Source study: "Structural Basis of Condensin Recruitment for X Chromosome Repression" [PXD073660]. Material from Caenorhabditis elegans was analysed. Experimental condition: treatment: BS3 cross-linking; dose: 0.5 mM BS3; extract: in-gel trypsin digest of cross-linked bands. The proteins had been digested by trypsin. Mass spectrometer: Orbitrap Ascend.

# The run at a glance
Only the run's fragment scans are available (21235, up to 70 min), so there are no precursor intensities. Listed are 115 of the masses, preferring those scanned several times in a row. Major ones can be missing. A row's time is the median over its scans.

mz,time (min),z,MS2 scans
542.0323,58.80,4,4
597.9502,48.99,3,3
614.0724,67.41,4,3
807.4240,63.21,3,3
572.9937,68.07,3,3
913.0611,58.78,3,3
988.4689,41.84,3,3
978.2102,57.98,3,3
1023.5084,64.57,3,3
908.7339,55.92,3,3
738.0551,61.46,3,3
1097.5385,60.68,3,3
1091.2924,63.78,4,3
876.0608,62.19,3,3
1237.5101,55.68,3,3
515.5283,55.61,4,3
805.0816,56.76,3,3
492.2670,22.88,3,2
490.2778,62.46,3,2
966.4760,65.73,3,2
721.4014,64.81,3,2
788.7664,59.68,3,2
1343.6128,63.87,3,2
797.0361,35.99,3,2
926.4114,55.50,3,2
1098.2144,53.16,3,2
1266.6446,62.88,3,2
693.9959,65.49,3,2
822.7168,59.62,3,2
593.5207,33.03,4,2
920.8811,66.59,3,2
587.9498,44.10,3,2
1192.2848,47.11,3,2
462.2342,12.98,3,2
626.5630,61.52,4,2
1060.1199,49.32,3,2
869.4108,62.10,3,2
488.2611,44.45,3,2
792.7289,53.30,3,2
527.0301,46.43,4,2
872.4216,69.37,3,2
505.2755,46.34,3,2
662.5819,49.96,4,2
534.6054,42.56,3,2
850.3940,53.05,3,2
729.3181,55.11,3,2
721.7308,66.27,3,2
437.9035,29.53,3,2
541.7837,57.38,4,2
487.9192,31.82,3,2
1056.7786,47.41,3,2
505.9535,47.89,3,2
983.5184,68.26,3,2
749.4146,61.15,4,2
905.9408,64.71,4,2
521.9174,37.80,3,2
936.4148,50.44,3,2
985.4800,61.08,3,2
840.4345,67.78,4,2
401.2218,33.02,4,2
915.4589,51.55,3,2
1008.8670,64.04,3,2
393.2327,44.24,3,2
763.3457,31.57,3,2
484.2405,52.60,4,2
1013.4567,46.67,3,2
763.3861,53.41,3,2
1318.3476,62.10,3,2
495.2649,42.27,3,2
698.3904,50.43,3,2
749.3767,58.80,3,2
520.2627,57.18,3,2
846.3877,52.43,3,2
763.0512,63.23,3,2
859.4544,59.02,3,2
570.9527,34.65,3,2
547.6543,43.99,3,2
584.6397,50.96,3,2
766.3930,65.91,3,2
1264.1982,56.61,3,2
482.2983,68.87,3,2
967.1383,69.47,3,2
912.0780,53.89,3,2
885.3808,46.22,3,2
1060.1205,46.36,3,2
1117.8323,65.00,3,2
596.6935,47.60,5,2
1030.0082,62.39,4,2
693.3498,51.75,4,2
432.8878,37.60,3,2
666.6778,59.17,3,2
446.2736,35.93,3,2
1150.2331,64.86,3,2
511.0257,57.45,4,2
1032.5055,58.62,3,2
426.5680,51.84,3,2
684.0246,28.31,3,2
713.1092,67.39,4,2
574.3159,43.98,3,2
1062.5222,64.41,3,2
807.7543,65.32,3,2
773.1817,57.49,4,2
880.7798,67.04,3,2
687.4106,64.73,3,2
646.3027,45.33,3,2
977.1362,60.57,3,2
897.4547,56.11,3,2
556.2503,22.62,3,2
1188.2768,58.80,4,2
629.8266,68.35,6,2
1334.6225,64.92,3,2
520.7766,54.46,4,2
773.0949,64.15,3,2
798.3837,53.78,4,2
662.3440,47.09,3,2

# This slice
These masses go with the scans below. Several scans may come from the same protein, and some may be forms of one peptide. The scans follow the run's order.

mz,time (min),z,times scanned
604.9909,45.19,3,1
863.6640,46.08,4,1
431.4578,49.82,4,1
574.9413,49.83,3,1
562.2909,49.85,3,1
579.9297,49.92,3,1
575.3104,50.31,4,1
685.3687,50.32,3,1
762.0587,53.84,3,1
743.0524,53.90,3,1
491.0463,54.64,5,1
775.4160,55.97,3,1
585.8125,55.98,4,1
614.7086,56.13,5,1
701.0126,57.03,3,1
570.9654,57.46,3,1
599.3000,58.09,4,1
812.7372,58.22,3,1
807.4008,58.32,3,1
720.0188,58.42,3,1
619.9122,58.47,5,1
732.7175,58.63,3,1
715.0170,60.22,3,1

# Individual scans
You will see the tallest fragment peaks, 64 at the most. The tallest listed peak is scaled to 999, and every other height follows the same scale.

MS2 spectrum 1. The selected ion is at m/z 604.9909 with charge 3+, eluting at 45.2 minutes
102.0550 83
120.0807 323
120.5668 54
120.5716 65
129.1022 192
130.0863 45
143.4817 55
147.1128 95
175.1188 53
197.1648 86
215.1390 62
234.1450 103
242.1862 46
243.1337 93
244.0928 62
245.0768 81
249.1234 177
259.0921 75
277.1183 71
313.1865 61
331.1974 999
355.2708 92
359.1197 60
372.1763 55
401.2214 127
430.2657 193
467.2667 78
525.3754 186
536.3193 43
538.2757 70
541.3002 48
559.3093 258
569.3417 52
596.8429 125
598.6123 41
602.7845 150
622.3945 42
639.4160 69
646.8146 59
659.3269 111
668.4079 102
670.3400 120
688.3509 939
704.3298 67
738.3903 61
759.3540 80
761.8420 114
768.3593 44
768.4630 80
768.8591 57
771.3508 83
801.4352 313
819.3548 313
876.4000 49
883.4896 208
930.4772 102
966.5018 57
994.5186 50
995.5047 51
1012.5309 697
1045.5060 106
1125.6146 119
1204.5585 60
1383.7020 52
Annotated peaks: 102.0550: immonium E, 129.1022: y1-H2O, 130.0863: y1-NH3, 147.1128: y1, 215.1390: int EI-CO, 234.1450: y2, 242.1862: b2, 243.1337: int EI, 244.0928: int NE, 245.0768: int ED, 259.0921: int EE, 313.1865: y3-H2O, 331.1974: y3, 355.2708: b3, 359.1197: int NED, 372.1763: int EIE, 401.2214: y7 2+, 430.2657: y4, 525.3754: b5, 541.3002: y5-H2O, 559.3093: y5, 622.3945: b6-NH3, 639.4160: b6, 670.3400: y6-H2O, 688.3509: y6, 768.4630: b7, 801.4352: y7, 883.4896: b8, 930.4772: y8, 994.5186: b9-H2O, 995.5047: b9-NH3, 1012.5309: b9, 1045.5060: y9, 1125.6146: b10, 1383.7020: b12
Interpretation: KILGLNEDEIEEVPSK - firm, 99%
Source protein: Condensin complex subunit capg-1 (capg-1, G5EFJ4)

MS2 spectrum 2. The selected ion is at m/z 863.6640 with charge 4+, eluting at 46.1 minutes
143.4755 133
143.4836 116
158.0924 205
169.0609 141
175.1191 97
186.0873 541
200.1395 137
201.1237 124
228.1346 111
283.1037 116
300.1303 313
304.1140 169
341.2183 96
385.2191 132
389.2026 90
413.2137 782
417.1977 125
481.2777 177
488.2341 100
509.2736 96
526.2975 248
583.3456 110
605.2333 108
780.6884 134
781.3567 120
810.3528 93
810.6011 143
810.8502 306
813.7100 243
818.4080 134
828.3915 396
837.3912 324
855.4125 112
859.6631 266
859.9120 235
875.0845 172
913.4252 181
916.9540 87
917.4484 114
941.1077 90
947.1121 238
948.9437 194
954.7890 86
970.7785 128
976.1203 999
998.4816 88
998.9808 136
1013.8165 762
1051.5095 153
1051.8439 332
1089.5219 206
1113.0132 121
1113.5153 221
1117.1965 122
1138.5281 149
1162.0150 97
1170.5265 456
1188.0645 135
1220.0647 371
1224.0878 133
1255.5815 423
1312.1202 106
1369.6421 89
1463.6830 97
Annotated peaks: 158.0924: a2, 169.0609: b2-NH3, 175.1191: y1, 186.0873: b2, 200.1395: int NL-CO, 201.1237: int IS, 228.1346: int NL, 283.1037: b3-NH3, 300.1303: b3, 304.1140: int STD, 341.2183: int NLI, 385.2191: y7-NH3 2+, 413.2137: b4, 417.1977: int ISTD, 509.2736: b5-NH3, 526.2975: b5, 583.3456: y11 2+, 780.6884: y21 3+, 813.7100: y22 3+, 818.4080: y15 2+, 837.3912: y23 3+, 875.0845: y24 3+, 913.4252: y25 3+, 947.1121: y26 3+, 948.9437: y17 2+, 976.1203: y27 3+, 998.4816: y18 2+, 998.9808: y18 2+ iso1, 1013.8165: y28 3+, 1051.5095: y29 3+, 1051.8439: y29 3+ iso1, 1089.5219: y30 3+, 1113.0132: y20 2+, 1113.5153: y20 2+ iso1, 1138.5281: y21-CH4SO 2+, 1162.0150: y21-NH3 2+, 1170.5265: y21 2+, 1188.0645: y22-CH4SO 2+, 1220.0647: y22 2+, 1255.5815: y23 2+, 1312.1202: y24 2+, 1369.6421: y25 2+, 1463.6830: y27 2+
Interpretation: NANLISTDIAVDNDVNM[Oxidation]EED[Dehydrated]DKPGPSRPATVR - speculative, 25%; alternatively NANLISTDIAVDNDVNM[Oxidation]EEDD[Dehydrated]KPGPSRPATVR - speculative, 25%; alternatively NANLISTDIAVDNDVNM[Oxidation]EE[Dehydrated]DDKPGPSRPATVR - speculative, 20%; alternatively NANLISTDIAVDNDVNM[Oxidation]E[Dehydrated]EDDKPGPSRPATVR - speculative, 15%
The peaks do not settle the modification site.
Source protein: Condensin complex subunit capg-1 (capg-1, G5EFJ4), if the peptide is right

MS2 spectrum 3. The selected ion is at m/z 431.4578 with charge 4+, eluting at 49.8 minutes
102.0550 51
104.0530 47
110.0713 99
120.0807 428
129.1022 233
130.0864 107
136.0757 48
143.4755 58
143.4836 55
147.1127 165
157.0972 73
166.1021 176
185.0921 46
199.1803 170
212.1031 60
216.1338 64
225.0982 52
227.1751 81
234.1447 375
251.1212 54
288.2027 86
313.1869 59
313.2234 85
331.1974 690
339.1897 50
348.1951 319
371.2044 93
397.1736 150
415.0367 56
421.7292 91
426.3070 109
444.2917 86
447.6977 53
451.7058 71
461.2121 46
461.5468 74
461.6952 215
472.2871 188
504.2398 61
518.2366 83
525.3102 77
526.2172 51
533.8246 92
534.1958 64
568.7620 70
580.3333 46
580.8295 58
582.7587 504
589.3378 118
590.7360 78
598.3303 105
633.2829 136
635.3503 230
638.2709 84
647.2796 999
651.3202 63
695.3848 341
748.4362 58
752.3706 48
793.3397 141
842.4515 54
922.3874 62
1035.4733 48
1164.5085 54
Against scan 1, the neutral mass is about 90.15 Da lighter. Recurring here: scan 1's y1, y2 and y3. Shifted by that mass: scan 1's b8 to 793.3397 (b7 here), b9 to 922.3874 (b8 here), b10 to 1035.4733 (b9 here).
Annotated peaks: 102.0550: immonium E, 129.1022: y1-H2O, 130.0864: y1-NH3, 147.1127: y1, 157.0972: y3-H2O 2+, 166.1021: y3 2+, 199.1803: a2, 216.1338: y2-H2O, 227.1751: b2, 234.1447: y2, 313.1869: y3-H2O, 331.1974: y3, 793.3397: b7, 922.3874: b8, 1035.4733: b9, 1164.5085: b10
Interpretation: ILGLNEDEIEEVPSK + a calcium ion in place of two protons (+37.947 Da) (site open) - good, 90%
Source protein: Condensin complex subunit capg-1 (capg-1, G5EFJ4)

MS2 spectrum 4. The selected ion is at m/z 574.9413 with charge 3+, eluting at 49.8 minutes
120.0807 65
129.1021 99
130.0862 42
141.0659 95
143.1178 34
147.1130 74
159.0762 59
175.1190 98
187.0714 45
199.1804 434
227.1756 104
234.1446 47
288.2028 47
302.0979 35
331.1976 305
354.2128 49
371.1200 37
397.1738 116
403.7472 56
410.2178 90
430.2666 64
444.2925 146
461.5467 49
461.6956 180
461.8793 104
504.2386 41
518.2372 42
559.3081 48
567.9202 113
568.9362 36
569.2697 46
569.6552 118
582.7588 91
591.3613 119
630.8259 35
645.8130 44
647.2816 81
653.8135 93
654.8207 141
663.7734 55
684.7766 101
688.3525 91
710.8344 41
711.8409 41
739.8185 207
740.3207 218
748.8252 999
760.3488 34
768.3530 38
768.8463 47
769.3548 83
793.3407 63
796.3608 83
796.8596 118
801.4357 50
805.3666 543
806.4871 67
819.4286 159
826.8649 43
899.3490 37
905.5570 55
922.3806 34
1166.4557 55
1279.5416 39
The same neutral mass as scan 3, in a different charge state and at about the same time. A modification may sit on another residue here, which would move the fragments between the two sites. The peaks in common include scan 3's b2, b7, b8, y1, y2 and y3.
Annotated peaks: 129.1021: y1-H2O, 130.0862: y1-NH3, 147.1130: y1, 199.1804: a2, 227.1756: b2, 234.1446: y2, 331.1976: y3, 430.2666: y4, 559.3081: y5, 568.9362: precursor-H2O 3+, 569.2697: precursor-NH3 3+, 663.7734: y11 2+, 688.3525: y6, 739.8185: y13-H2O 2+, 740.3207: y13-H2O 2+ iso1, 748.8252: y13 2+, 793.3407: b7, 796.3608: y14-H2O 2+, 796.8596: y14-NH3 2+, 801.4357: y7, 805.3666: y14 2+, 922.3806: b8
Interpretation: ILGLNEDEIEEVPSK, carrying a calcium ion in place of two protons (+37.947 Da) at an undetermined site - good, 90%
Source protein: Condensin complex subunit capg-1 (capg-1, G5EFJ4)

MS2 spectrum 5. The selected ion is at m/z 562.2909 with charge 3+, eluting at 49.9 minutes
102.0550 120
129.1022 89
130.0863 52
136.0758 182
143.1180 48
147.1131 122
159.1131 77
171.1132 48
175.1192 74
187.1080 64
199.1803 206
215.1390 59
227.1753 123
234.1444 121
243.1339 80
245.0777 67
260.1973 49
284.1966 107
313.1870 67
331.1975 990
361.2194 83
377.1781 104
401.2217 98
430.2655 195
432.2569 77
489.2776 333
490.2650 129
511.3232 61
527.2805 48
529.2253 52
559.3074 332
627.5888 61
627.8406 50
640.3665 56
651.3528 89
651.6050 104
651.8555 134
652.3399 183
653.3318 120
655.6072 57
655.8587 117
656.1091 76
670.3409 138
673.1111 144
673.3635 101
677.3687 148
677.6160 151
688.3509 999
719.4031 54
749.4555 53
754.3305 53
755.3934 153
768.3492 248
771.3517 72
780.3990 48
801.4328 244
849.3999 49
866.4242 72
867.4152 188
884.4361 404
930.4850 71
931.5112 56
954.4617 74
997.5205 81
Against scan 4, the neutral mass is about 37.95 Da lighter. Shared peaks include that scan's b2, y1, y2, y3, y4, y5, y6 and y7. Shifted by that mass: that scan's b7 to 755.3934, b8 to 884.4361.
Annotated peaks: 102.0550: immonium E, 129.1022: y1-H2O, 130.0863: y1-NH3, 143.1180: int LG-CO, 147.1131: y1, 171.1132: int LG, 199.1803: a2, 215.1390: int EI-CO, 227.1753: b2, 234.1444: y2, 243.1339: int EI, 245.0777: int ED, 284.1966: b3, 313.1870: y3-H2O, 331.1975: y3, 401.2217: y7 2+, 430.2655: y4, 511.3232: b5, 559.3074: y5, 640.3665: b6, 670.3409: y6-H2O, 688.3509: y6, 755.3934: b7, 801.4328: y7, 866.4242: b8-H2O, 867.4152: b8-NH3, 884.4361: b8, 930.4850: y8, 997.5205: b9
Interpretation: ILGLNEDEIEEVPSK - firm, 99%
Source protein: Condensin complex subunit capg-1 (capg-1, G5EFJ4)

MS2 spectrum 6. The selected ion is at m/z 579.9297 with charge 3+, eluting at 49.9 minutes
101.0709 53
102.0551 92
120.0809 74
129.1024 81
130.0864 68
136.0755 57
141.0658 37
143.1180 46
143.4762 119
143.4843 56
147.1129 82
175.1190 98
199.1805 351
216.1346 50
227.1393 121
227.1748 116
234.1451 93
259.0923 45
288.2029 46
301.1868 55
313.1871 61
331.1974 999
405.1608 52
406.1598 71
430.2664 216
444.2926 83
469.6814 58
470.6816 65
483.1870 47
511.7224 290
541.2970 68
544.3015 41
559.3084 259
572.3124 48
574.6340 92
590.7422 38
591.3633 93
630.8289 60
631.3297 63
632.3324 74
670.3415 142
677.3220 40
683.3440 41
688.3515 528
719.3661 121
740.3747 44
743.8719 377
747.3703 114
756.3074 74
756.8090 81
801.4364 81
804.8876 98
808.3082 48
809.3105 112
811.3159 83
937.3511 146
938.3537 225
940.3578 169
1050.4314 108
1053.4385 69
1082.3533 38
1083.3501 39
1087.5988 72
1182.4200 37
Relative to scan 5, this peptide measures about 52.92 Da heavier. Shared peaks include that scan's b2, y1, y2, y3, y4, y5, y6 and y7. Moved by the same mass: scan 5's b7 to 808.3082, b8 to 937.3511, b9 to 1050.4314.
Annotated peaks: 102.0551: immonium E, 129.1024: y1-H2O, 130.0864: y1-NH3, 147.1129: y1, 199.1805: a2, 216.1346: y2-H2O, 227.1748: b2, 234.1451: y2, 259.0923: int EE, 313.1871: y3-H2O, 331.1974: y3, 430.2664: y4, 541.2970: y5-H2O, 559.3084: y5, 670.3415: y6-H2O, 688.3515: y6, 756.3074: y13 2+, 756.8090: y13 2+ iso1, 801.4364: y7, 808.3082: b7, 937.3511: b8, 1050.4314: b9
Interpretation: ILGLNEDEIEEVPSK with an iron(III) ion in place of three protons (+52.911 Da); the site is not settled - good, 90%
Source protein: Condensin complex subunit capg-1 (capg-1, G5EFJ4)

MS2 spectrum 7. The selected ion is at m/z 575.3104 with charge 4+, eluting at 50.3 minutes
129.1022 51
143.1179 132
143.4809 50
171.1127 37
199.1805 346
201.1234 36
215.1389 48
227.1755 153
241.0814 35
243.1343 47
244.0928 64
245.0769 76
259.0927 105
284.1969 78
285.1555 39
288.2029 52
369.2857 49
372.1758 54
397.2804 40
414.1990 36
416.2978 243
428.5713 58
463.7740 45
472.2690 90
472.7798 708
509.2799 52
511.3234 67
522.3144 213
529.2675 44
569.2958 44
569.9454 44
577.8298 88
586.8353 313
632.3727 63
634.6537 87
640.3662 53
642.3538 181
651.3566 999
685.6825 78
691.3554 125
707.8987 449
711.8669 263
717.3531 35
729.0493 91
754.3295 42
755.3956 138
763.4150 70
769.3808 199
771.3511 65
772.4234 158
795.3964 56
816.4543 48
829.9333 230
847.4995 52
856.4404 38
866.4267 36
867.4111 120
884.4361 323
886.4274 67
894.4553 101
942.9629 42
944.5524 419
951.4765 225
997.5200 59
Against scan 5, this peptide measures about 613.36 Da heavier. Recurring here: scan 5's b2, b3, b5, b6, b7, b8 and b9. Moved by the same mass, divided by the ion's charge: that scan's y2 to 847.4995 (y7 here), y3 to 944.5524 (y8 here), y7 2+ to 707.8987 (y12 2+ here).
Annotated peaks: 129.1022: y1-H2O, 143.1179: int LG-CO, 171.1127: int LG, 199.1805: a2, 215.1389: int EI-CO, 227.1755: b2, 241.0814: int EE-H2O, 243.1343: int EI, 244.0928: int NE, 245.0769: int ED, 259.0927: int EE, 284.1969: b3, 285.1555: int GLN, 369.2857: a4, 372.1758: int EIE, 397.2804: b4, 414.1990: int GLNE, 416.2978: y3, 463.7740: y8-H2O 2+, 472.2690: y12 3+, 472.7798: y8 2+, 511.3234: b5, 522.3144: y9 2+, 577.8298: y10-H2O 2+, 586.8353: y10 2+, 632.3727: y5, 634.6537: y16 3+, 640.3662: b6, 642.3538: y11-H2O 2+, 651.3566: y11 2+, 691.3554: y18 3+, 707.8987: y12 2+, 729.0493: y19 3+, 755.3956: b7, 763.4150: y13-H2O 2+, 772.4234: y13 2+, 829.9333: y14 2+, 847.4995: y7, 856.4404: a8, 866.4267: b8-H2O, 867.4111: b8-NH3, 884.4361: b8, 894.4553: y15 2+, 942.9629: y16-NH3 2+, 944.5524: y8, 951.4765: y16 2+, 997.5200: b9
Interpretation: ILGLNEDEIEEVPSKTDLRK - firm, 99%
Source protein: Condensin complex subunit capg-1 (capg-1, G5EFJ4)

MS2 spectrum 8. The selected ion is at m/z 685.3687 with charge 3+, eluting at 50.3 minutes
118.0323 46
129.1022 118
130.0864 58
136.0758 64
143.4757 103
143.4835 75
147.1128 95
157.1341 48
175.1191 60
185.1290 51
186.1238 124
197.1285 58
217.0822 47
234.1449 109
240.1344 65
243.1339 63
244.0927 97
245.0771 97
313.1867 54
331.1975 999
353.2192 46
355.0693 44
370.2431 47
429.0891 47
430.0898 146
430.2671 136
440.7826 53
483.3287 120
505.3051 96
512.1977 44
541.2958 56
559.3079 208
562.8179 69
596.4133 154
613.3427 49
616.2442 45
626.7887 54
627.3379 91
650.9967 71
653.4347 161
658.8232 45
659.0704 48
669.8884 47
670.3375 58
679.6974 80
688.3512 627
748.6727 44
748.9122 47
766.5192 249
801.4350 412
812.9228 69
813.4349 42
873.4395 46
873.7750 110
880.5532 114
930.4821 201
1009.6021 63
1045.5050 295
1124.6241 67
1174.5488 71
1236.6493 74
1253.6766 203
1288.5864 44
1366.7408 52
Against scan 1, this peptide measures about 241.13 Da heavier. Shared peaks include scan 1's y2, y3, y4, y5, y6, y7, y8 and y9. Shifted by that mass: that scan's b2 to 483.3287 (b4 here), b3 to 596.4133 (b5 here), b5 to 766.5192 (b7 here), b6 to 880.5532 (b8 here), b7 to 1009.6021 (b9 here).
Annotated peaks: 129.1022: y1-H2O, 130.0864: y1-NH3, 147.1128: y1, 157.1341: a2, 185.1290: b2, 197.1285: int VP, 217.0822: int ED-CO, 234.1449: y2, 243.1339: int EI, 244.0927: int NE, 245.0771: int ED, 313.1867: y3-H2O, 331.1975: y3, 353.2192: b3-NH3, 370.2431: b3, 430.2671: y4, 440.7826: b8 2+, 483.3287: b4, 505.3051: b9 2+, 541.2958: y5-H2O, 559.3079: y5, 562.8179: b10 2+, 596.4133: b5, 627.3379: b11 2+, 653.4347: b6, 670.3375: y6-H2O, 679.6974: precursor-NH3 3+, 688.3512: y6, 766.5192: b7, 801.4350: y7, 812.9228: b14 2+, 880.5532: b8, 930.4821: y8, 1009.6021: b9, 1045.5050: y9, 1124.6241: b10, 1174.5488: y10, 1236.6493: b11-NH3, 1253.6766: b11, 1288.5864: y11
Interpretation: IAK[Carbamidomethyl]ILGLNEDEIEEVPSK - fair, 80%; alternatively [Carbamidomethyl]-IAKILGLNEDEIEEVPSK - speculative, 10%
The peaks do not settle the modification site.
Source protein: Condensin complex subunit capg-1 (capg-1, G5EFJ4)

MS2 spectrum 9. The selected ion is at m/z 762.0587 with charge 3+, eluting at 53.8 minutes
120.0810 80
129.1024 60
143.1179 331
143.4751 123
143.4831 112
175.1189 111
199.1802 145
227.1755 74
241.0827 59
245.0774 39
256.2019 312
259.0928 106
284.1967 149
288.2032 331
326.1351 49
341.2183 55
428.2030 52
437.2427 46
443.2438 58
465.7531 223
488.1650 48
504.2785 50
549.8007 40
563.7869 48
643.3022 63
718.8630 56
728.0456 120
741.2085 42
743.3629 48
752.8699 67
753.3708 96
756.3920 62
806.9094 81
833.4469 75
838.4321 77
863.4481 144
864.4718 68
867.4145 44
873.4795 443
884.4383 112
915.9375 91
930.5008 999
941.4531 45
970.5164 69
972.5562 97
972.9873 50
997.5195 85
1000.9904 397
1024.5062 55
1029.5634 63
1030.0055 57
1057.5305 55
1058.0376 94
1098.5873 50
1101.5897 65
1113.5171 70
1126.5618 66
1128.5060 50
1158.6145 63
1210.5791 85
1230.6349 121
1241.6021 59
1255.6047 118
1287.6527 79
Relative to scan 7, this peptide measures about 14.06 Da lighter. The peaks in common include that scan's b2, b3, b8 and b9. Moved by the same mass, divided by the ion's charge: scan 7's y7 to 833.4469 (y6 here), y8 to 930.5008 (y7 here), y8 2+ to 465.7531 (y7 2+ here).
Annotated peaks: 175.1189: y1, 199.1802: a2, 227.1755: b2, 241.0827: int EE-H2O, 245.0774: int ED, 256.2019: a3, 259.0928: int EE, 284.1967: b3, 288.2032: y2, 465.7531: y7 2+, 488.1650: int NEDE, 504.2785: y4, 756.3920: precursor-NH3 3+, 833.4469: y6, 867.4145: b8-NH3, 884.4383: b8, 930.5008: y7, 997.5195: b9, 1000.9904: y16 2+, 1029.5634: y8, 1126.5618: b10, 1158.6145: y9, 1255.6047: b11, 1287.6527: y10
Interpretation: ILGLNEDEIEEVPSK[Glutaryl]TDLR - good, 90%
Source protein: Condensin complex subunit capg-1 (capg-1, G5EFJ4)

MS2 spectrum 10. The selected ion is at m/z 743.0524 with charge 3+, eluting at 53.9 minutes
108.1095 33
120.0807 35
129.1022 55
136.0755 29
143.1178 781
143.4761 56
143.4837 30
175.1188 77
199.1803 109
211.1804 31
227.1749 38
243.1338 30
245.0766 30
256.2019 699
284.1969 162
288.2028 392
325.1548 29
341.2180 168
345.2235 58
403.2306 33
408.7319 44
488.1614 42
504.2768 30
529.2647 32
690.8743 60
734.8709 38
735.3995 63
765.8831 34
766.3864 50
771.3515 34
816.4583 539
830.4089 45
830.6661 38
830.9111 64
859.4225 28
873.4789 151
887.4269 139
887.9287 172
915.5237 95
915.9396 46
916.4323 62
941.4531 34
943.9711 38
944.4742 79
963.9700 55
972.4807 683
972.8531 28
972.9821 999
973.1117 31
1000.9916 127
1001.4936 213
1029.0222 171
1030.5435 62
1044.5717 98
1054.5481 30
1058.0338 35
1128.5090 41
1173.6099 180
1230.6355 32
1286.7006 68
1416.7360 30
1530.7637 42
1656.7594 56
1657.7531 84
Against scan 9, this peptide measures about 57.02 Da lighter. Shared peaks include that scan's y1, y2 and y4. Shifted by that mass, divided by the ion's charge: that scan's y16 2+ to 972.4807 (y17 2+ here).
Annotated peaks: 143.1178: a1, 175.1188: y1, 243.1338: int EI, 245.0766: int ED, 256.2019: a2, 284.1969: b2, 288.2028: y2, 341.2180: b3, 403.2306: y3, 408.7319: y7 2+, 488.1614: int NEDE, 504.2768: y4, 529.2647: int PSKTD, 765.8831: y13 2+, 766.3864: y13 2+ iso1, 816.4583: y7, 830.4089: y14 2+, 830.9111: y14 2+ iso1, 887.4269: y15 2+, 887.9287: y15 2+ iso1, 915.5237: y8, 941.4531: b8, 943.9711: y16 2+, 944.4742: y16 2+ iso1, 963.9700: y17-NH3 2+, 972.4807: y17 2+, 972.9821: y17 2+ iso1, 1029.0222: y18 2+, 1044.5717: y9, 1054.5481: b9, 1173.6099: y10, 1286.7006: y11, 1530.7637: y13
Interpretation: [Carbamidomethyl]-ILGLNEDEIEEVPSKTDLR - fair, 80%
Source protein: Condensin complex subunit capg-1 (capg-1, G5EFJ4), if the peptide is right

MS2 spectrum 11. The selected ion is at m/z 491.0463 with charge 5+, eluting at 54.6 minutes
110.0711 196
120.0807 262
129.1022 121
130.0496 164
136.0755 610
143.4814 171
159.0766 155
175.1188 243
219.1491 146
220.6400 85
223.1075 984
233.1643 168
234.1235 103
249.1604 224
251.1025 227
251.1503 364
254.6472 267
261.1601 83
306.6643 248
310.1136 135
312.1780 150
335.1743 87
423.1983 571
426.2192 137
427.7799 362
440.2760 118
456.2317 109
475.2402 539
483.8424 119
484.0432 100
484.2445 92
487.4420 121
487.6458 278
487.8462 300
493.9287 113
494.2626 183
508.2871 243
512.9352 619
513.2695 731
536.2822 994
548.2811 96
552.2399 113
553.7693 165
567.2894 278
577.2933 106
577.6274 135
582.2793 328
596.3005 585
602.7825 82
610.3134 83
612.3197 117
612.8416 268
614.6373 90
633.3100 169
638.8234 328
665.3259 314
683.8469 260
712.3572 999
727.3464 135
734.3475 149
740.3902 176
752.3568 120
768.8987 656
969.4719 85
Annotated peaks: 110.0711: immonium H, 120.0807: immonium F, 136.0755: immonium Y, 175.1188: y1, 220.6400: y3 2+, 223.1075: int SY-CO, 233.1643: int IF-CO, 251.1025: int SY, 251.1503: b2, 261.1601: int IF, 306.6643: y5 2+, 310.1136: int HGD, 312.1780: y2, 423.1983: b4, 426.2192: y10 3+, 440.2760: y3, 475.2402: y11 3+, 487.4420: precursor-H2O 5+, 487.6458: precursor-NH3 5+, 487.8462: precursor-NH3 5+ iso1, 508.2871: a5, 512.9352: y12 3+, 513.2695: y12 3+ iso1, 536.2822: b5, 552.2399: int H[Carbamidomethyl]ELD, 567.2894: y13 3+, 582.2793: y9 2+, 596.3005: y14 3+, 612.3197: y5, 638.8234: y10 2+, 665.3259: b6, 712.3572: y11 2+, 727.3464: y6, 752.3568: b7, 768.8987: y12 2+, 969.4719: y8
Interpretation: IHGDLESYIFLH[Carbamidomethyl]ELDGDKHR - fair, 70%
Source protein: Condensin complex subunit capg-1 (capg-1, G5EFJ4), if the peptide is right

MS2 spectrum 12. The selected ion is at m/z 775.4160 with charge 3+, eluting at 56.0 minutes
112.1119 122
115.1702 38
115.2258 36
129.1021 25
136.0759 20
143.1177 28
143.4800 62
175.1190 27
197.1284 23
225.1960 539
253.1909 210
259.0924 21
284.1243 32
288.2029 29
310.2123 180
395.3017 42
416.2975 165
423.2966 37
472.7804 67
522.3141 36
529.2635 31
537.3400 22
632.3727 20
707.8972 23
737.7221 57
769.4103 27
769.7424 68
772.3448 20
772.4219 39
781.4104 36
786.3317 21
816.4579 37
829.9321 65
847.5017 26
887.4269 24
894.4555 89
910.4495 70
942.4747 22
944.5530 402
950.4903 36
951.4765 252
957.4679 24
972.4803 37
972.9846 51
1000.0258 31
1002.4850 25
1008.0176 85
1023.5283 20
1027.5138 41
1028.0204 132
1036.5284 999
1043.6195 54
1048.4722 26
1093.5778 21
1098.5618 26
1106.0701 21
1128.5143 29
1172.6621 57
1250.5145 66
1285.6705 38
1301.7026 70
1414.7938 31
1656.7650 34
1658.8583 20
Compared with scan 7, the neutral mass is about 26.01 Da heavier. Shared peaks include scan 7's y8, y8 2+, y9 2+, y12 2+, y13 2+, y14 2+, y15 2+ and y16 2+. Moved by the same mass: scan 7's b2 to 253.1909, b3 to 310.2123, b4 to 423.2966, b5 to 537.3400, b7 to 781.4104.
Annotated peaks: 112.1119: a1, 129.1021: y1-H2O, 197.1284: int VP, 225.1960: a2, 253.1909: b2, 259.0924: int EE, 310.2123: b3, 395.3017: a4, 416.2975: y3, 423.2966: b4, 472.7804: y8 2+, 522.3141: y9 2+, 529.2635: int PSKTD, 537.3400: b5, 632.3727: y5, 707.8972: y12 2+, 769.4103: precursor-H2O 3+, 769.7424: precursor-NH3 3+, 772.4219: y13 2+, 781.4104: b7, 829.9321: y14 2+, 847.5017: y7, 894.4555: y15 2+, 910.4495: b8, 942.4747: y16-H2O 2+, 944.5530: y8, 951.4765: y16 2+, 1008.0176: y17 2+, 1023.5283: b9, 1027.5138: y18-H2O 2+, 1028.0204: y18-NH3 2+, 1036.5284: y18 2+, 1043.6195: y9, 1172.6621: y10, 1301.7026: y11, 1414.7938: y12, 1658.8583: y14
Interpretation: [Delta:H(2)C(2)]-ILGLNEDEIEEVPSKTDLRK - fair, 75%
Source protein: Condensin complex subunit capg-1 (capg-1, G5EFJ4), if the peptide is right

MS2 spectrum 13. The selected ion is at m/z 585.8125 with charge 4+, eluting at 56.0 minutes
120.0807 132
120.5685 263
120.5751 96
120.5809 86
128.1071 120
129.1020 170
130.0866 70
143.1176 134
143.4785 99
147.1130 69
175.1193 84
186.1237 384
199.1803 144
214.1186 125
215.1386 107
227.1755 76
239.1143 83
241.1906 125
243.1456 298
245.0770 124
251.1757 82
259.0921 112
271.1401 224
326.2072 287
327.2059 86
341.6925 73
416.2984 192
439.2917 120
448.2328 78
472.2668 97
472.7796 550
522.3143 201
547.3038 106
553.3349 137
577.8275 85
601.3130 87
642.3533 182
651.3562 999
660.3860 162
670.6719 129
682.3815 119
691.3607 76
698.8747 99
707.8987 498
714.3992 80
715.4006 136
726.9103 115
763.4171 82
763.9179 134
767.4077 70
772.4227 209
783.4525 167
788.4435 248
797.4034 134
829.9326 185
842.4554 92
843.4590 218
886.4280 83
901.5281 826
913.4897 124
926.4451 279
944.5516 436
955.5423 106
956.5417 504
Relative to scan 7, the neutral mass is about 42.01 Da heavier. The peaks in common include that scan's y8 2+, y9 2+, y11 2+, y12 2+, y12 3+, y13 2+, y14 2+ and y18 3+. Moved by the same mass: scan 7's b3 to 326.2072, b4 to 439.2917, b5 to 553.3349, b6 to 682.3815, b7 to 797.4034.
Annotated peaks: 128.1071: a1, 129.1020: y1-H2O, 130.0866: y1-NH3, 147.1130: y1, 241.1906: a2, 245.0770: int ED, 251.1757: b2-H2O, 259.0921: int EE, 326.2072: b3, 416.2984: y3, 439.2917: b4, 472.2668: y12 3+, 472.7796: y8 2+, 522.3143: y9 2+, 553.3349: b5, 577.8275: y10-H2O 2+, 642.3533: y11-H2O 2+, 651.3562: y11 2+, 682.3815: b6, 691.3607: y18 3+, 707.8987: y12 2+, 763.4171: y13-H2O 2+, 763.9179: y13-H2O 2+ iso1, 772.4227: y13 2+, 797.4034: b7, 829.9326: y14 2+, 926.4451: b8, 944.5516: y8
Interpretation: [Acetyl]-ILGLNEDEIEEVPSKTDLRK - fair, 80%
Source protein: Condensin complex subunit capg-1 (capg-1, G5EFJ4), if the peptide is right

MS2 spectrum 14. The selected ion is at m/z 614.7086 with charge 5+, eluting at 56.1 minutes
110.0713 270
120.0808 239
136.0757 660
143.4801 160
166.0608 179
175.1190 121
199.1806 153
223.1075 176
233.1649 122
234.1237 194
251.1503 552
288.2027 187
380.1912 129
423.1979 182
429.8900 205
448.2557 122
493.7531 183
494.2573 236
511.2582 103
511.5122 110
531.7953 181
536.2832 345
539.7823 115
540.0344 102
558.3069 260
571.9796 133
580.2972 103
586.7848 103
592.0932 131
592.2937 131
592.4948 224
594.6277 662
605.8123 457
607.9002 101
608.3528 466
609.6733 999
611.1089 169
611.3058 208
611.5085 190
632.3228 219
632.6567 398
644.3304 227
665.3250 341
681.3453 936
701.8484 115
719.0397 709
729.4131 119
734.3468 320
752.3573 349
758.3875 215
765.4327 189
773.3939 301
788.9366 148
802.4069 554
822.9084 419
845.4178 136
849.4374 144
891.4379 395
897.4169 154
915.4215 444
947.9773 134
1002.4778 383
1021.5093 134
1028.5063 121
Annotated peaks: 110.0713: immonium H, 120.0808: immonium F, 136.0757: immonium Y, 175.1190: y1, 251.1503: b2, 288.2027: y2, 380.1912: int LHE, 423.1979: b4, 429.8900: y10 3+, 494.2573: y7 2+, 511.2582: int SYIF, 536.2832: b5, 558.3069: y8 2+, 592.0932: y24 5+, 592.2937: y24 5+ iso1, 592.4948: y24 5+ iso2, 594.6277: y14 3+, 611.1089: precursor-H2O 5+, 611.3058: precursor-NH3 5+, 611.5085: precursor-NH3 5+ iso1, 632.3228: y15 3+, 632.6567: y15 3+ iso1, 644.3304: y10 2+, 665.3250: b6, 681.3453: y16 3+, 701.8484: y11 2+, 719.0397: y17 3+, 734.3468: b7-H2O, 752.3573: b7, 758.3875: y12 2+, 773.3939: y18 3+, 802.4069: y19 3+, 822.9084: y13 2+, 845.4178: y20 3+, 891.4379: y14 2+, 897.4169: b8-H2O, 915.4215: b8, 947.9773: y15 2+, 1021.5093: y16 2+, 1028.5063: b9
Interpretation: IHGDLESYIFLHELDGDKHRYNELR - firm, 99%
Source protein: Condensin complex subunit capg-1 (capg-1, G5EFJ4)

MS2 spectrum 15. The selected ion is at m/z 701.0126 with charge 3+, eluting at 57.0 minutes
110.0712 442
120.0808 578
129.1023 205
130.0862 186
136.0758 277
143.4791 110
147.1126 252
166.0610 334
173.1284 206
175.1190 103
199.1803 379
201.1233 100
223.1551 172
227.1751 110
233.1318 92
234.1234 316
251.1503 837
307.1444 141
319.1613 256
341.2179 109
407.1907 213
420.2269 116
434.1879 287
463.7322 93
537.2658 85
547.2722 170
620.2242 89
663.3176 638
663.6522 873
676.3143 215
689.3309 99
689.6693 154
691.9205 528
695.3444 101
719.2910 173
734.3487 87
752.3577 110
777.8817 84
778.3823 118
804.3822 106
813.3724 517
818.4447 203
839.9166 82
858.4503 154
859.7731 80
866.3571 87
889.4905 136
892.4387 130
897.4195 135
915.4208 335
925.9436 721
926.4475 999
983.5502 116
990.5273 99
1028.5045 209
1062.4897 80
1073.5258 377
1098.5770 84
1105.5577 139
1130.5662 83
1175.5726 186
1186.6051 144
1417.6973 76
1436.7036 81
Relative to scan 14, this peptide measures about 968.49 Da lighter. Recurring here: scan 14's b2, b7, b8 and b9. Moved by the same mass, divided by the ion's charge: scan 14's y14 2+ to 407.1907 (y7 2+ here), y15 2+ to 463.7322 (y8 2+ here), y16 2+ to 537.2658 (y9 2+ here).
Annotated peaks: 110.0712: immonium H, 120.0808: immonium F, 129.1023: y1-H2O, 130.0862: y1-NH3, 136.0758: immonium Y, 147.1126: y1, 223.1551: a2, 251.1503: b2, 319.1613: y3, 407.1907: y7 2+, 434.1879: y4, 463.7322: y8 2+, 537.2658: y9 2+, 547.2722: y5, 663.3176: y17 3+, 663.6522: y17 3+ iso1, 676.3143: y6, 734.3487: b7-H2O, 752.3577: b7, 777.8817: b13 2+, 778.3823: b13 2+ iso1, 813.3724: y7, 839.9166: y14 2+, 915.4208: b8, 925.9436: y16 2+, 926.4475: y16 2+ iso1, 1028.5045: b9, 1073.5258: y9, 1175.5726: b10, 1186.6051: y10, 1436.7036: y12
Interpretation: IHGDLESYIFLHELDGDK - firm, 99%
Source protein: Condensin complex subunit capg-1 (capg-1, G5EFJ4)

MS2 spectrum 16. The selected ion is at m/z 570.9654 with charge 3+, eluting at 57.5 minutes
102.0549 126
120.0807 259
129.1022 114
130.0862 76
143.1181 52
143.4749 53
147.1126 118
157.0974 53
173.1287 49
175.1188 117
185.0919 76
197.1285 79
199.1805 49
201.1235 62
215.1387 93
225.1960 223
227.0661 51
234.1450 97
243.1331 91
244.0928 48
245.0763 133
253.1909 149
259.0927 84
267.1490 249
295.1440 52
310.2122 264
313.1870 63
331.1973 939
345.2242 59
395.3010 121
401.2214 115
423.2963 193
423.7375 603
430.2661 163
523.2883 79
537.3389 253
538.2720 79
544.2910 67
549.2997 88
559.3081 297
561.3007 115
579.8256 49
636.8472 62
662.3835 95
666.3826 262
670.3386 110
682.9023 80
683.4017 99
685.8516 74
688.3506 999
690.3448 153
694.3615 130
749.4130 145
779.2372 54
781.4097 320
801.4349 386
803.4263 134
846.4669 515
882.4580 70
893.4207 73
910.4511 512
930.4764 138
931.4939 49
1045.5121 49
Relative to scan 5, this peptide measures about 26.02 Da heavier. Shared peaks include scan 5's y2, y3, y4, y5, y6, y7, y7 2+ and y8. Moved by the same mass: scan 5's b2 to 253.1909, b3 to 310.2122, b5 to 537.3389, b6 to 666.3826, b7 to 781.4097.
Annotated peaks: 102.0549: immonium E, 129.1022: y1-H2O, 130.0862: y1-NH3, 147.1126: y1, 157.0974: y3-H2O 2+, 185.0919: int PS, 197.1285: int VP, 215.1387: int EI-CO, 225.1960: a2, 227.0661: int ED-H2O, 234.1450: y2, 243.1331: int EI, 244.0928: int NE, 245.0763: int ED, 253.1909: b2, 259.0927: int EE, 310.2122: b3, 313.1870: y3-H2O, 331.1973: y3, 395.3010: a4, 401.2214: y7 2+, 423.2963: b4, 430.2661: y4, 537.3389: b5, 559.3081: y5, 666.3826: b6, 670.3386: y6-H2O, 688.3506: y6, 781.4097: b7, 801.4349: y7, 882.4580: a8, 893.4207: b8-NH3, 910.4511: b8, 930.4764: y8, 1045.5121: y9
Interpretation: [Delta:H(2)C(2)]-ILGLNEDEIEEVPSK - good, 85%
Source protein: Condensin complex subunit capg-1 (capg-1, G5EFJ4)

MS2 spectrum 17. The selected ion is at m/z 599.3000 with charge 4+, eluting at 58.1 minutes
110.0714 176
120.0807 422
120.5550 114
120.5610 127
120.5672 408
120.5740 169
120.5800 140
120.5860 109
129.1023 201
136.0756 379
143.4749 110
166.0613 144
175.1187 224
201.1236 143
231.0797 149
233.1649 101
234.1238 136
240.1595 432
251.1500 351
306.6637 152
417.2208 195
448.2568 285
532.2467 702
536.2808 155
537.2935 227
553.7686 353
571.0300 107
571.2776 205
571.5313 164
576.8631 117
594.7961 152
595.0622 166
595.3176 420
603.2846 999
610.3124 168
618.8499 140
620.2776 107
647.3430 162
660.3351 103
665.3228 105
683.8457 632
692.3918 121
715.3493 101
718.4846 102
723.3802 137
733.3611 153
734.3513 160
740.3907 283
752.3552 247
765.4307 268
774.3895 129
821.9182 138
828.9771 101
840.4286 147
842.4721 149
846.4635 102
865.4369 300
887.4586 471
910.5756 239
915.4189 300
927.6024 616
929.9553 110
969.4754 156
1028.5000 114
Compared with scan 15, the neutral mass is about 293.15 Da heavier. Recurring here: that scan's b2, b7, b8 and b9. Shifted by that mass, divided by the ion's charge: scan 15's y5 to 840.4286 (y7 here), y6 to 969.4754 (y8 here), y7 2+ to 553.7686 (y9 2+ here), y8 2+ to 610.3124 (y10 2+ here), y9 2+ to 683.8457 (y11 2+ here).
Annotated peaks: 110.0714: immonium H, 120.0807: immonium F, 136.0756: immonium Y, 175.1187: y1, 251.1500: b2, 306.6637: y5 2+, 536.2808: b5, 537.2935: y4-H2O, 553.7686: y9 2+, 571.0300: y19 4+, 571.2776: y19 4+ iso1, 571.5313: y19 4+ iso2, 594.7961: precursor-H2O 4+, 610.3124: y10 2+, 665.3228: b6, 683.8457: y11 2+, 715.3493: y18 3+, 734.3513: b7-H2O, 740.3907: y12 2+, 752.3552: b7, 821.9182: y13 2+, 840.4286: y7, 865.4369: y14 2+, 915.4189: b8, 929.9553: y15 2+, 969.4754: y8, 1028.5000: b9
Interpretation: IHGDLESYIFLHELDGDKHR - firm, 99%
Source protein: Condensin complex subunit capg-1 (capg-1, G5EFJ4)

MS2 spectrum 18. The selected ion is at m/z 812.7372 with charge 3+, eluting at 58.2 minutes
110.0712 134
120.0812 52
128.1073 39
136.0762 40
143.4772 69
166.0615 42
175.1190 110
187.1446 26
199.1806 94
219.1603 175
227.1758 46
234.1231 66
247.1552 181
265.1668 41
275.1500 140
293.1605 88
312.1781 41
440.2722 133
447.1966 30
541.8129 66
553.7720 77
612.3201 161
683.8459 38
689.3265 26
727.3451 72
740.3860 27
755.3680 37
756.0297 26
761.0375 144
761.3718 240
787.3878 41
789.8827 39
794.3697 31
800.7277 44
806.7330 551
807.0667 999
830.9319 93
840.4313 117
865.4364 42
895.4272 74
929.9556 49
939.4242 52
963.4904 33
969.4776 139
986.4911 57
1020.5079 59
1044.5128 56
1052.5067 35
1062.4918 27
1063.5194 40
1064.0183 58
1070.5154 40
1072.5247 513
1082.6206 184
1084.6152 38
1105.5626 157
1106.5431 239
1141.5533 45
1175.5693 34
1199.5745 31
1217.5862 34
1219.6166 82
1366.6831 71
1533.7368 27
Against scan 17, the neutral mass is about 42.02 Da heavier. Recurring here: that scan's y1, y7, y8, y9 2+, y11 2+, y12 2+, y14 2+ and y15 2+. Moved by the same mass: that scan's b2 to 293.1605, b7 to 794.3697, b9 to 1070.5154.
Annotated peaks: 110.0712: immonium H, 120.0812: immonium F, 128.1073: a1, 136.0762: immonium Y, 175.1190: y1, 265.1668: a2, 275.1500: b2-H2O, 293.1605: b2, 312.1781: y2, 440.2722: y3, 447.1966: b4-H2O, 553.7720: y9 2+, 612.3201: y5, 683.8459: y11 2+, 689.3265: b6-H2O, 727.3451: y6, 740.3860: y12 2+, 761.0375: y19 3+, 761.3718: y19 3+ iso1, 789.8827: b13-H2O 2+, 794.3697: b7, 806.7330: precursor-H2O 3+, 807.0667: precursor-NH3 3+, 840.4313: y7, 865.4364: y14 2+, 929.9556: y15 2+, 939.4242: b8-H2O, 969.4776: y8, 986.4911: y16 2+, 1052.5067: b9-H2O, 1063.5194: y18-H2O 2+, 1064.0183: y18-NH3 2+, 1070.5154: b9, 1072.5247: y18 2+, 1106.5431: y9, 1199.5745: b10-H2O, 1217.5862: b10, 1219.6166: y10, 1366.6831: y11
Interpretation: [Acetyl]-IHGDLESYIFLHELDGDKHR - fair, 75%
Source protein: Condensin complex subunit capg-1 (capg-1, G5EFJ4), if the peptide is right

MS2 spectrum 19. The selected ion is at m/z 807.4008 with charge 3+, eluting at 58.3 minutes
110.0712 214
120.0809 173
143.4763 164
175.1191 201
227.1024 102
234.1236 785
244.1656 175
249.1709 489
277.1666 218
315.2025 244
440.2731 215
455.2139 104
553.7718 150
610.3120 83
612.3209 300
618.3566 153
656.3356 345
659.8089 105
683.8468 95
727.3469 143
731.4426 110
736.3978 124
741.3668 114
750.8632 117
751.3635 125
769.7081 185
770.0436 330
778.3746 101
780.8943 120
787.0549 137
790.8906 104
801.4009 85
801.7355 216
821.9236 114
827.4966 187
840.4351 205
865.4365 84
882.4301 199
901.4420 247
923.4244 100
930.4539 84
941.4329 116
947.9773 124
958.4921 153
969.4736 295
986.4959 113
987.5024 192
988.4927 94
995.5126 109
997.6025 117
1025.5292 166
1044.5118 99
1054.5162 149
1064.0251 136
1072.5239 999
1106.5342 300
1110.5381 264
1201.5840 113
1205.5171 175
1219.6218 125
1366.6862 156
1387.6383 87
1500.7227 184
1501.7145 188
Relative to scan 17, the neutral mass is about 26.01 Da heavier. Recurring here: that scan's y1, y7, y8, y9 2+, y10 2+, y11 2+, y13 2+ and y14 2+. Shifted by that mass: scan 17's b2 to 277.1666, b7 to 778.3746, b8 to 941.4329, b9 to 1054.5162.
Annotated peaks: 110.0712: immonium H, 120.0809: immonium F, 175.1191: y1, 249.1709: a2, 277.1666: b2, 440.2731: y3, 553.7718: y9 2+, 610.3120: y10 2+, 612.3209: y5, 683.8468: y11 2+, 727.3469: y6, 778.3746: b7, 790.8906: b13 2+, 801.4009: precursor-H2O 3+, 801.7355: precursor-NH3 3+, 821.9236: y13 2+, 840.4351: y7, 865.4365: y14 2+, 923.4244: b8-H2O, 941.4329: b8, 969.4736: y8, 986.4959: y16 2+, 1054.5162: b9, 1072.5239: y18 2+, 1106.5342: y9, 1201.5840: b10, 1219.6218: y10, 1366.6862: y11
Interpretation: [Delta:H(2)C(2)]-IHGDLESYIFLHELDGDKHR - tentative, 55%
Source protein: Condensin complex subunit capg-1 (capg-1, G5EFJ4), if the peptide is right

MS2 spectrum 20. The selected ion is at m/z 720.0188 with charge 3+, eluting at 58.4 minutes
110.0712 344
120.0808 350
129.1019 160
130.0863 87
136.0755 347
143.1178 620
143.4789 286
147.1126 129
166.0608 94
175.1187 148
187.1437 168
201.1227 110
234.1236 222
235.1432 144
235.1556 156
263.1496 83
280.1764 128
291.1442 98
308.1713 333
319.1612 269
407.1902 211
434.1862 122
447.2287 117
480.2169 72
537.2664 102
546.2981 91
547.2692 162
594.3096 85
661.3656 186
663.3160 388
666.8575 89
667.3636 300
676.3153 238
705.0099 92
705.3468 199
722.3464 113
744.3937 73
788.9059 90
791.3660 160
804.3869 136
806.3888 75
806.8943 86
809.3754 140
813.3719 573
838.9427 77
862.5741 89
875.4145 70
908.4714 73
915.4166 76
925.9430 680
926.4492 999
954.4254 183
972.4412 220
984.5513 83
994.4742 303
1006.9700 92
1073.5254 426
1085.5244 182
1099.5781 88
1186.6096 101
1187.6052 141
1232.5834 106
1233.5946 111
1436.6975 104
Relative to scan 15, the neutral mass is about 57.02 Da heavier. Recurring here: scan 15's y6, y7, y7 2+, y9, y9 2+, y10, y12 and y16 2+. Moved by the same mass: scan 15's b2 to 308.1713, b7 to 809.3754, b8 to 972.4412, b9 to 1085.5244, b10 to 1232.5834.
Annotated peaks: 110.0712: immonium H, 120.0808: immonium F, 129.1019: y1-H2O, 130.0863: y1-NH3, 136.0755: immonium Y, 147.1126: y1, 280.1764: a2, 308.1713: b2, 319.1612: y3, 407.1902: y7 2+, 434.1862: y4, 480.2169: b4, 537.2664: y9 2+, 547.2692: y5, 676.3153: y6, 722.3464: b6, 791.3660: b7-H2O, 806.3888: b13 2+, 806.8943: b13 2+ iso1, 809.3754: b7, 813.3719: y7, 925.9430: y16 2+, 926.4492: y8, 954.4254: b8-H2O, 972.4412: b8, 1073.5254: y9, 1085.5244: b9, 1186.6096: y10, 1187.6052: y10 iso1, 1232.5834: b10, 1233.5946: b10 iso1, 1436.6975: y12
Interpretation: IH[Carbamidomethyl]GDLESYIFLHELDGDK - tentative, 60%; alternatively [Carbamidomethyl]-IHGDLESYIFLHELDGDK - speculative, 20%
The peaks do not settle the modification site.
Source protein: Condensin complex subunit capg-1 (capg-1, G5EFJ4), if the peptide is right

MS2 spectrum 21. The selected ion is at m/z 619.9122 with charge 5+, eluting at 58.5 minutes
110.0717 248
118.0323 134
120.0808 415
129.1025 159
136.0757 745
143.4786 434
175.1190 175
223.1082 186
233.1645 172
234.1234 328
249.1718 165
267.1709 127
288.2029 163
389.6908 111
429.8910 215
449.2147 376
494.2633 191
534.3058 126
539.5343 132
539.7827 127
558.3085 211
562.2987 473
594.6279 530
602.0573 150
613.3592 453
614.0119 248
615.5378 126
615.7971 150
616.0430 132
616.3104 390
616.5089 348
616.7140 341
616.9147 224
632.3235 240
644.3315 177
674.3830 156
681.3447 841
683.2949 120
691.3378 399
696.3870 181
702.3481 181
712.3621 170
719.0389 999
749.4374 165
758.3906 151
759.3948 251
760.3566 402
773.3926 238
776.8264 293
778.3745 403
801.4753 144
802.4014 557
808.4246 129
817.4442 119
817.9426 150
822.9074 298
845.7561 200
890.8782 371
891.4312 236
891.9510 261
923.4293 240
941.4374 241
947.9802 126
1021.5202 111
Against scan 14, this peptide measures about 26.02 Da heavier. Shared peaks include that scan's y14 3+, y15 2+, y15 3+, y16 2+, y16 3+, y17 3+, y18 3+ and y19 3+. Moved by the same mass: scan 14's b4 to 449.2147, b5 to 562.2987, b6 to 691.3378, b7 to 778.3745, b8 to 941.4374.
Annotated peaks: 110.0717: immonium H, 120.0808: immonium F, 136.0757: immonium Y, 175.1190: y1, 249.1718: a2, 288.2029: y2, 389.6908: b7 2+, 429.8910: y10 3+, 449.2147: b4, 494.2633: y7 2+, 534.3058: a5, 558.3085: y8 2+, 562.2987: b5, 594.6279: y14 3+, 616.3104: precursor-H2O 5+, 616.5089: precursor-NH3 5+, 616.7140: precursor-NH3 5+ iso1, 616.9147: precursor-NH3 5+ iso2, 632.3235: y15 3+, 644.3315: y10 2+, 681.3447: y16 3+, 691.3378: b6, 719.0389: y17 3+, 758.3906: y12 2+, 760.3566: b7-H2O, 773.3926: y18 3+, 778.3745: b7, 802.4014: y19 3+, 822.9074: y13 2+, 891.4312: y14 2+, 923.4293: b8-H2O, 941.4374: b8, 947.9802: y15 2+, 1021.5202: y16 2+
Interpretation: [Delta:H(2)C(2)]-IHGDLESYIFLHELDGDKHRYNELR - good, 85%
Source protein: Condensin complex subunit capg-1 (capg-1, G5EFJ4)

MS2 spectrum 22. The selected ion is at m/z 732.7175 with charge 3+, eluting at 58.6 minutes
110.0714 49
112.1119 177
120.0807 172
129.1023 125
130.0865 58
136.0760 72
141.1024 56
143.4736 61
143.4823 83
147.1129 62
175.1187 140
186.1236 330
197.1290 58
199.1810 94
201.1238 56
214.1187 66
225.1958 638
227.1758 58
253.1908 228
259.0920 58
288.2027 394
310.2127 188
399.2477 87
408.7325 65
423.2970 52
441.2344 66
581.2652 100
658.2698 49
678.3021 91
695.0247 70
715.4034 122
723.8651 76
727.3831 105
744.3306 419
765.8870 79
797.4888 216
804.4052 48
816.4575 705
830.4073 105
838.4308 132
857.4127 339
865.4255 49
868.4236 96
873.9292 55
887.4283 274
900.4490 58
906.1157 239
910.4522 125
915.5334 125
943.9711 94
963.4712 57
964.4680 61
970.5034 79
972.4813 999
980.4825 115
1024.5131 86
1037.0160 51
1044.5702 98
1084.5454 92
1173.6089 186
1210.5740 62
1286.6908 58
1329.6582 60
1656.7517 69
Against scan 16, this peptide measures about 485.26 Da heavier. Recurring here: that scan's b2, b3, b4 and b8. Shifted by that mass: that scan's y3 to 816.4575 (y7 here), y4 to 915.5334 (y8 here), y5 to 1044.5702 (y9 here), y6 to 1173.6089 (y10 here), y7 to 1286.6908 (y11 here).
Annotated peaks: 112.1119: a1, 175.1187: y1, 197.1290: int VP, 225.1958: a2, 253.1908: b2, 259.0920: int EE, 288.2027: y2, 310.2127: b3, 408.7325: y7 2+, 423.2970: b4, 765.8870: y13 2+, 816.4575: y7, 830.4073: y14 2+, 838.4308: b15-NH3 2+, 887.4283: y15 2+, 910.4522: b8, 915.5334: y8, 943.9711: y16 2+, 963.4712: y17-H2O 2+, 972.4813: y17 2+, 1044.5702: y9, 1173.6089: y10, 1286.6908: y11
Interpretation: [Delta:H(2)C(2)]-ILGLNEDEIEEVPSKTDLR - fair, 80%
Source protein: Condensin complex subunit capg-1 (capg-1, G5EFJ4), if the peptide is right

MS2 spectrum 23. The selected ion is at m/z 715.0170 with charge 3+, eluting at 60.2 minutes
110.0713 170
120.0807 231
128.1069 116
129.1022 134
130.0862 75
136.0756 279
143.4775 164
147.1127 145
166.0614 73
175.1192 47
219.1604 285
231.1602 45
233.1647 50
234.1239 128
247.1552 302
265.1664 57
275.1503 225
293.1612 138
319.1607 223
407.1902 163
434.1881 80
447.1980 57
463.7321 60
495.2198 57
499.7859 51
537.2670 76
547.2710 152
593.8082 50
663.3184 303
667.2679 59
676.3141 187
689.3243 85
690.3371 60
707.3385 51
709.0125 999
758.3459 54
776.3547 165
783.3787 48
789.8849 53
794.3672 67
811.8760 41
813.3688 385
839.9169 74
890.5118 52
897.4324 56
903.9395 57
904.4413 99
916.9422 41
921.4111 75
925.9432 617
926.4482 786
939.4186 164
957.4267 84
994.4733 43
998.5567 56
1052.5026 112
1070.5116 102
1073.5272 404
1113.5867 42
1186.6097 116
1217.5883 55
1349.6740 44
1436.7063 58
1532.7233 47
Against scan 15, this peptide measures about 42.01 Da heavier. Recurring here: scan 15's y8 2+, y9, y9 2+, y10, y12, y14 2+, y16 2+ and y17 3+. Moved by the same mass: scan 15's b2 to 293.1612, b7 to 794.3672, b8 to 957.4267, b9 to 1070.5116, b10 to 1217.5883.
Annotated peaks: 110.0713: immonium H, 120.0807: immonium F, 128.1069: a1, 129.1022: y1-H2O, 130.0862: y1-NH3, 136.0756: immonium Y, 147.1127: y1, 265.1664: a2, 275.1503: b2-H2O, 293.1612: b2, 319.1607: y3, 407.1902: y7 2+, 434.1881: y4, 447.1980: b4-H2O, 463.7321: y8 2+, 495.2198: int HELD, 537.2670: y9 2+, 547.2710: y5, 593.8082: y10 2+, 663.3184: y17 3+, 676.3141: y6, 689.3243: b6-H2O, 707.3385: b6, 709.0125: precursor-H2O 3+, 776.3547: b7-H2O, 783.3787: y13 2+, 789.8849: b13-H2O 2+, 794.3672: b7, 813.3688: y7, 839.9169: y14 2+, 897.4324: y15 2+, 903.9395: b15-H2O 2+, 904.4413: b15-H2O 2+ iso1, 916.9422: y16-H2O 2+, 925.9432: y16 2+, 926.4482: y8, 939.4186: b8-H2O, 957.4267: b8, 994.4733: y17 2+, 1052.5026: b9-H2O, 1070.5116: b9, 1073.5272: y9, 1186.6097: y10, 1217.5883: b10, 1349.6740: y11, 1436.7063: y12
Interpretation: [Acetyl]-IHGDLESYIFLHELDGDK - fair, 70%
Source protein: Condensin complex subunit capg-1 (capg-1, G5EFJ4), if the peptide is right

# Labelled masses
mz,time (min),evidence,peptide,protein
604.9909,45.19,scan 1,KILGLNEDEIEEVPSK,capg-1
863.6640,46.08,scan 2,NANLISTDIAVDNDVNM[Oxidation]EED[Dehydrated]DKPGPSRPATVR (only a guess),"capg-1, if the peptide is right"
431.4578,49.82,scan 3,"ILGLNEDEIEEVPSK and a calcium ion in place of two protons (+37.947 Da), position not fixed by the fragments",capg-1
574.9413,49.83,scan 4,"ILGLNEDEIEEVPSK plus a calcium ion in place of two protons (+37.947 Da), site not determined",capg-1
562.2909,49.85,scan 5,ILGLNEDEIEEVPSK,capg-1
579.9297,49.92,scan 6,"ILGLNEDEIEEVPSK plus an iron(III) ion in place of three protons (+52.911 Da), site not determined",capg-1
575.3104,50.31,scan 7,ILGLNEDEIEEVPSKTDLRK,capg-1
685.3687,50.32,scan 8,IAK[Carbamidomethyl]ILGLNEDEIEEVPSK (site uncertain),capg-1
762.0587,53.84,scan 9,ILGLNEDEIEEVPSK[Glutaryl]TDLR,capg-1
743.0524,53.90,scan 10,[Carbamidomethyl]-ILGLNEDEIEEVPSKTDLR (uncertain),"capg-1, if the peptide is right"
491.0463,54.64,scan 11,IHGDLESYIFLH[Carbamidomethyl]ELDGDKHR (uncertain),"capg-1, if the peptide is right"
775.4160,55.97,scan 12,[Delta:H(2)C(2)]-ILGLNEDEIEEVPSKTDLRK (uncertain),"capg-1, if the peptide is right"
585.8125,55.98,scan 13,[Acetyl]-ILGLNEDEIEEVPSKTDLRK (uncertain),"capg-1, if the peptide is right"
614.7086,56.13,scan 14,IHGDLESYIFLHELDGDKHRYNELR,capg-1
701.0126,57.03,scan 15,IHGDLESYIFLHELDGDK,capg-1
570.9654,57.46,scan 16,[Delta:H(2)C(2)]-ILGLNEDEIEEVPSK,capg-1
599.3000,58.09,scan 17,IHGDLESYIFLHELDGDKHR,capg-1
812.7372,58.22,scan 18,[Acetyl]-IHGDLESYIFLHELDGDKHR (uncertain),"capg-1, if the peptide is right"
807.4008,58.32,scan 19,[Delta:H(2)C(2)]-IHGDLESYIFLHELDGDKHR (uncertain),"capg-1, if the peptide is right"
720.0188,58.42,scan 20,IH[Carbamidomethyl]GDLESYIFLHELDGDK (uncertain),"capg-1, if the peptide is right"
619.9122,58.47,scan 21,[Delta:H(2)C(2)]-IHGDLESYIFLHELDGDKHRYNELR,capg-1
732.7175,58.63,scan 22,[Delta:H(2)C(2)]-ILGLNEDEIEEVPSKTDLR (uncertain),"capg-1, if the peptide is right"
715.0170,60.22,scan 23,[Acetyl]-IHGDLESYIFLHELDGDK (uncertain),"capg-1, if the peptide is right"

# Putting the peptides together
- Scans 1, 3, 4, 5, 6, 7, 8, 9, 14, 15, 16, 17 and 21: 8 peptides of Condensin complex subunit capg-1 (capg-1, G5EFJ4). These scans cover residues 992-1016 and 1022-1044 of its 1153 residues. Scans 2, 10, 11, 12, 13, 18, 19, 20, 22 and 23 may belong here too.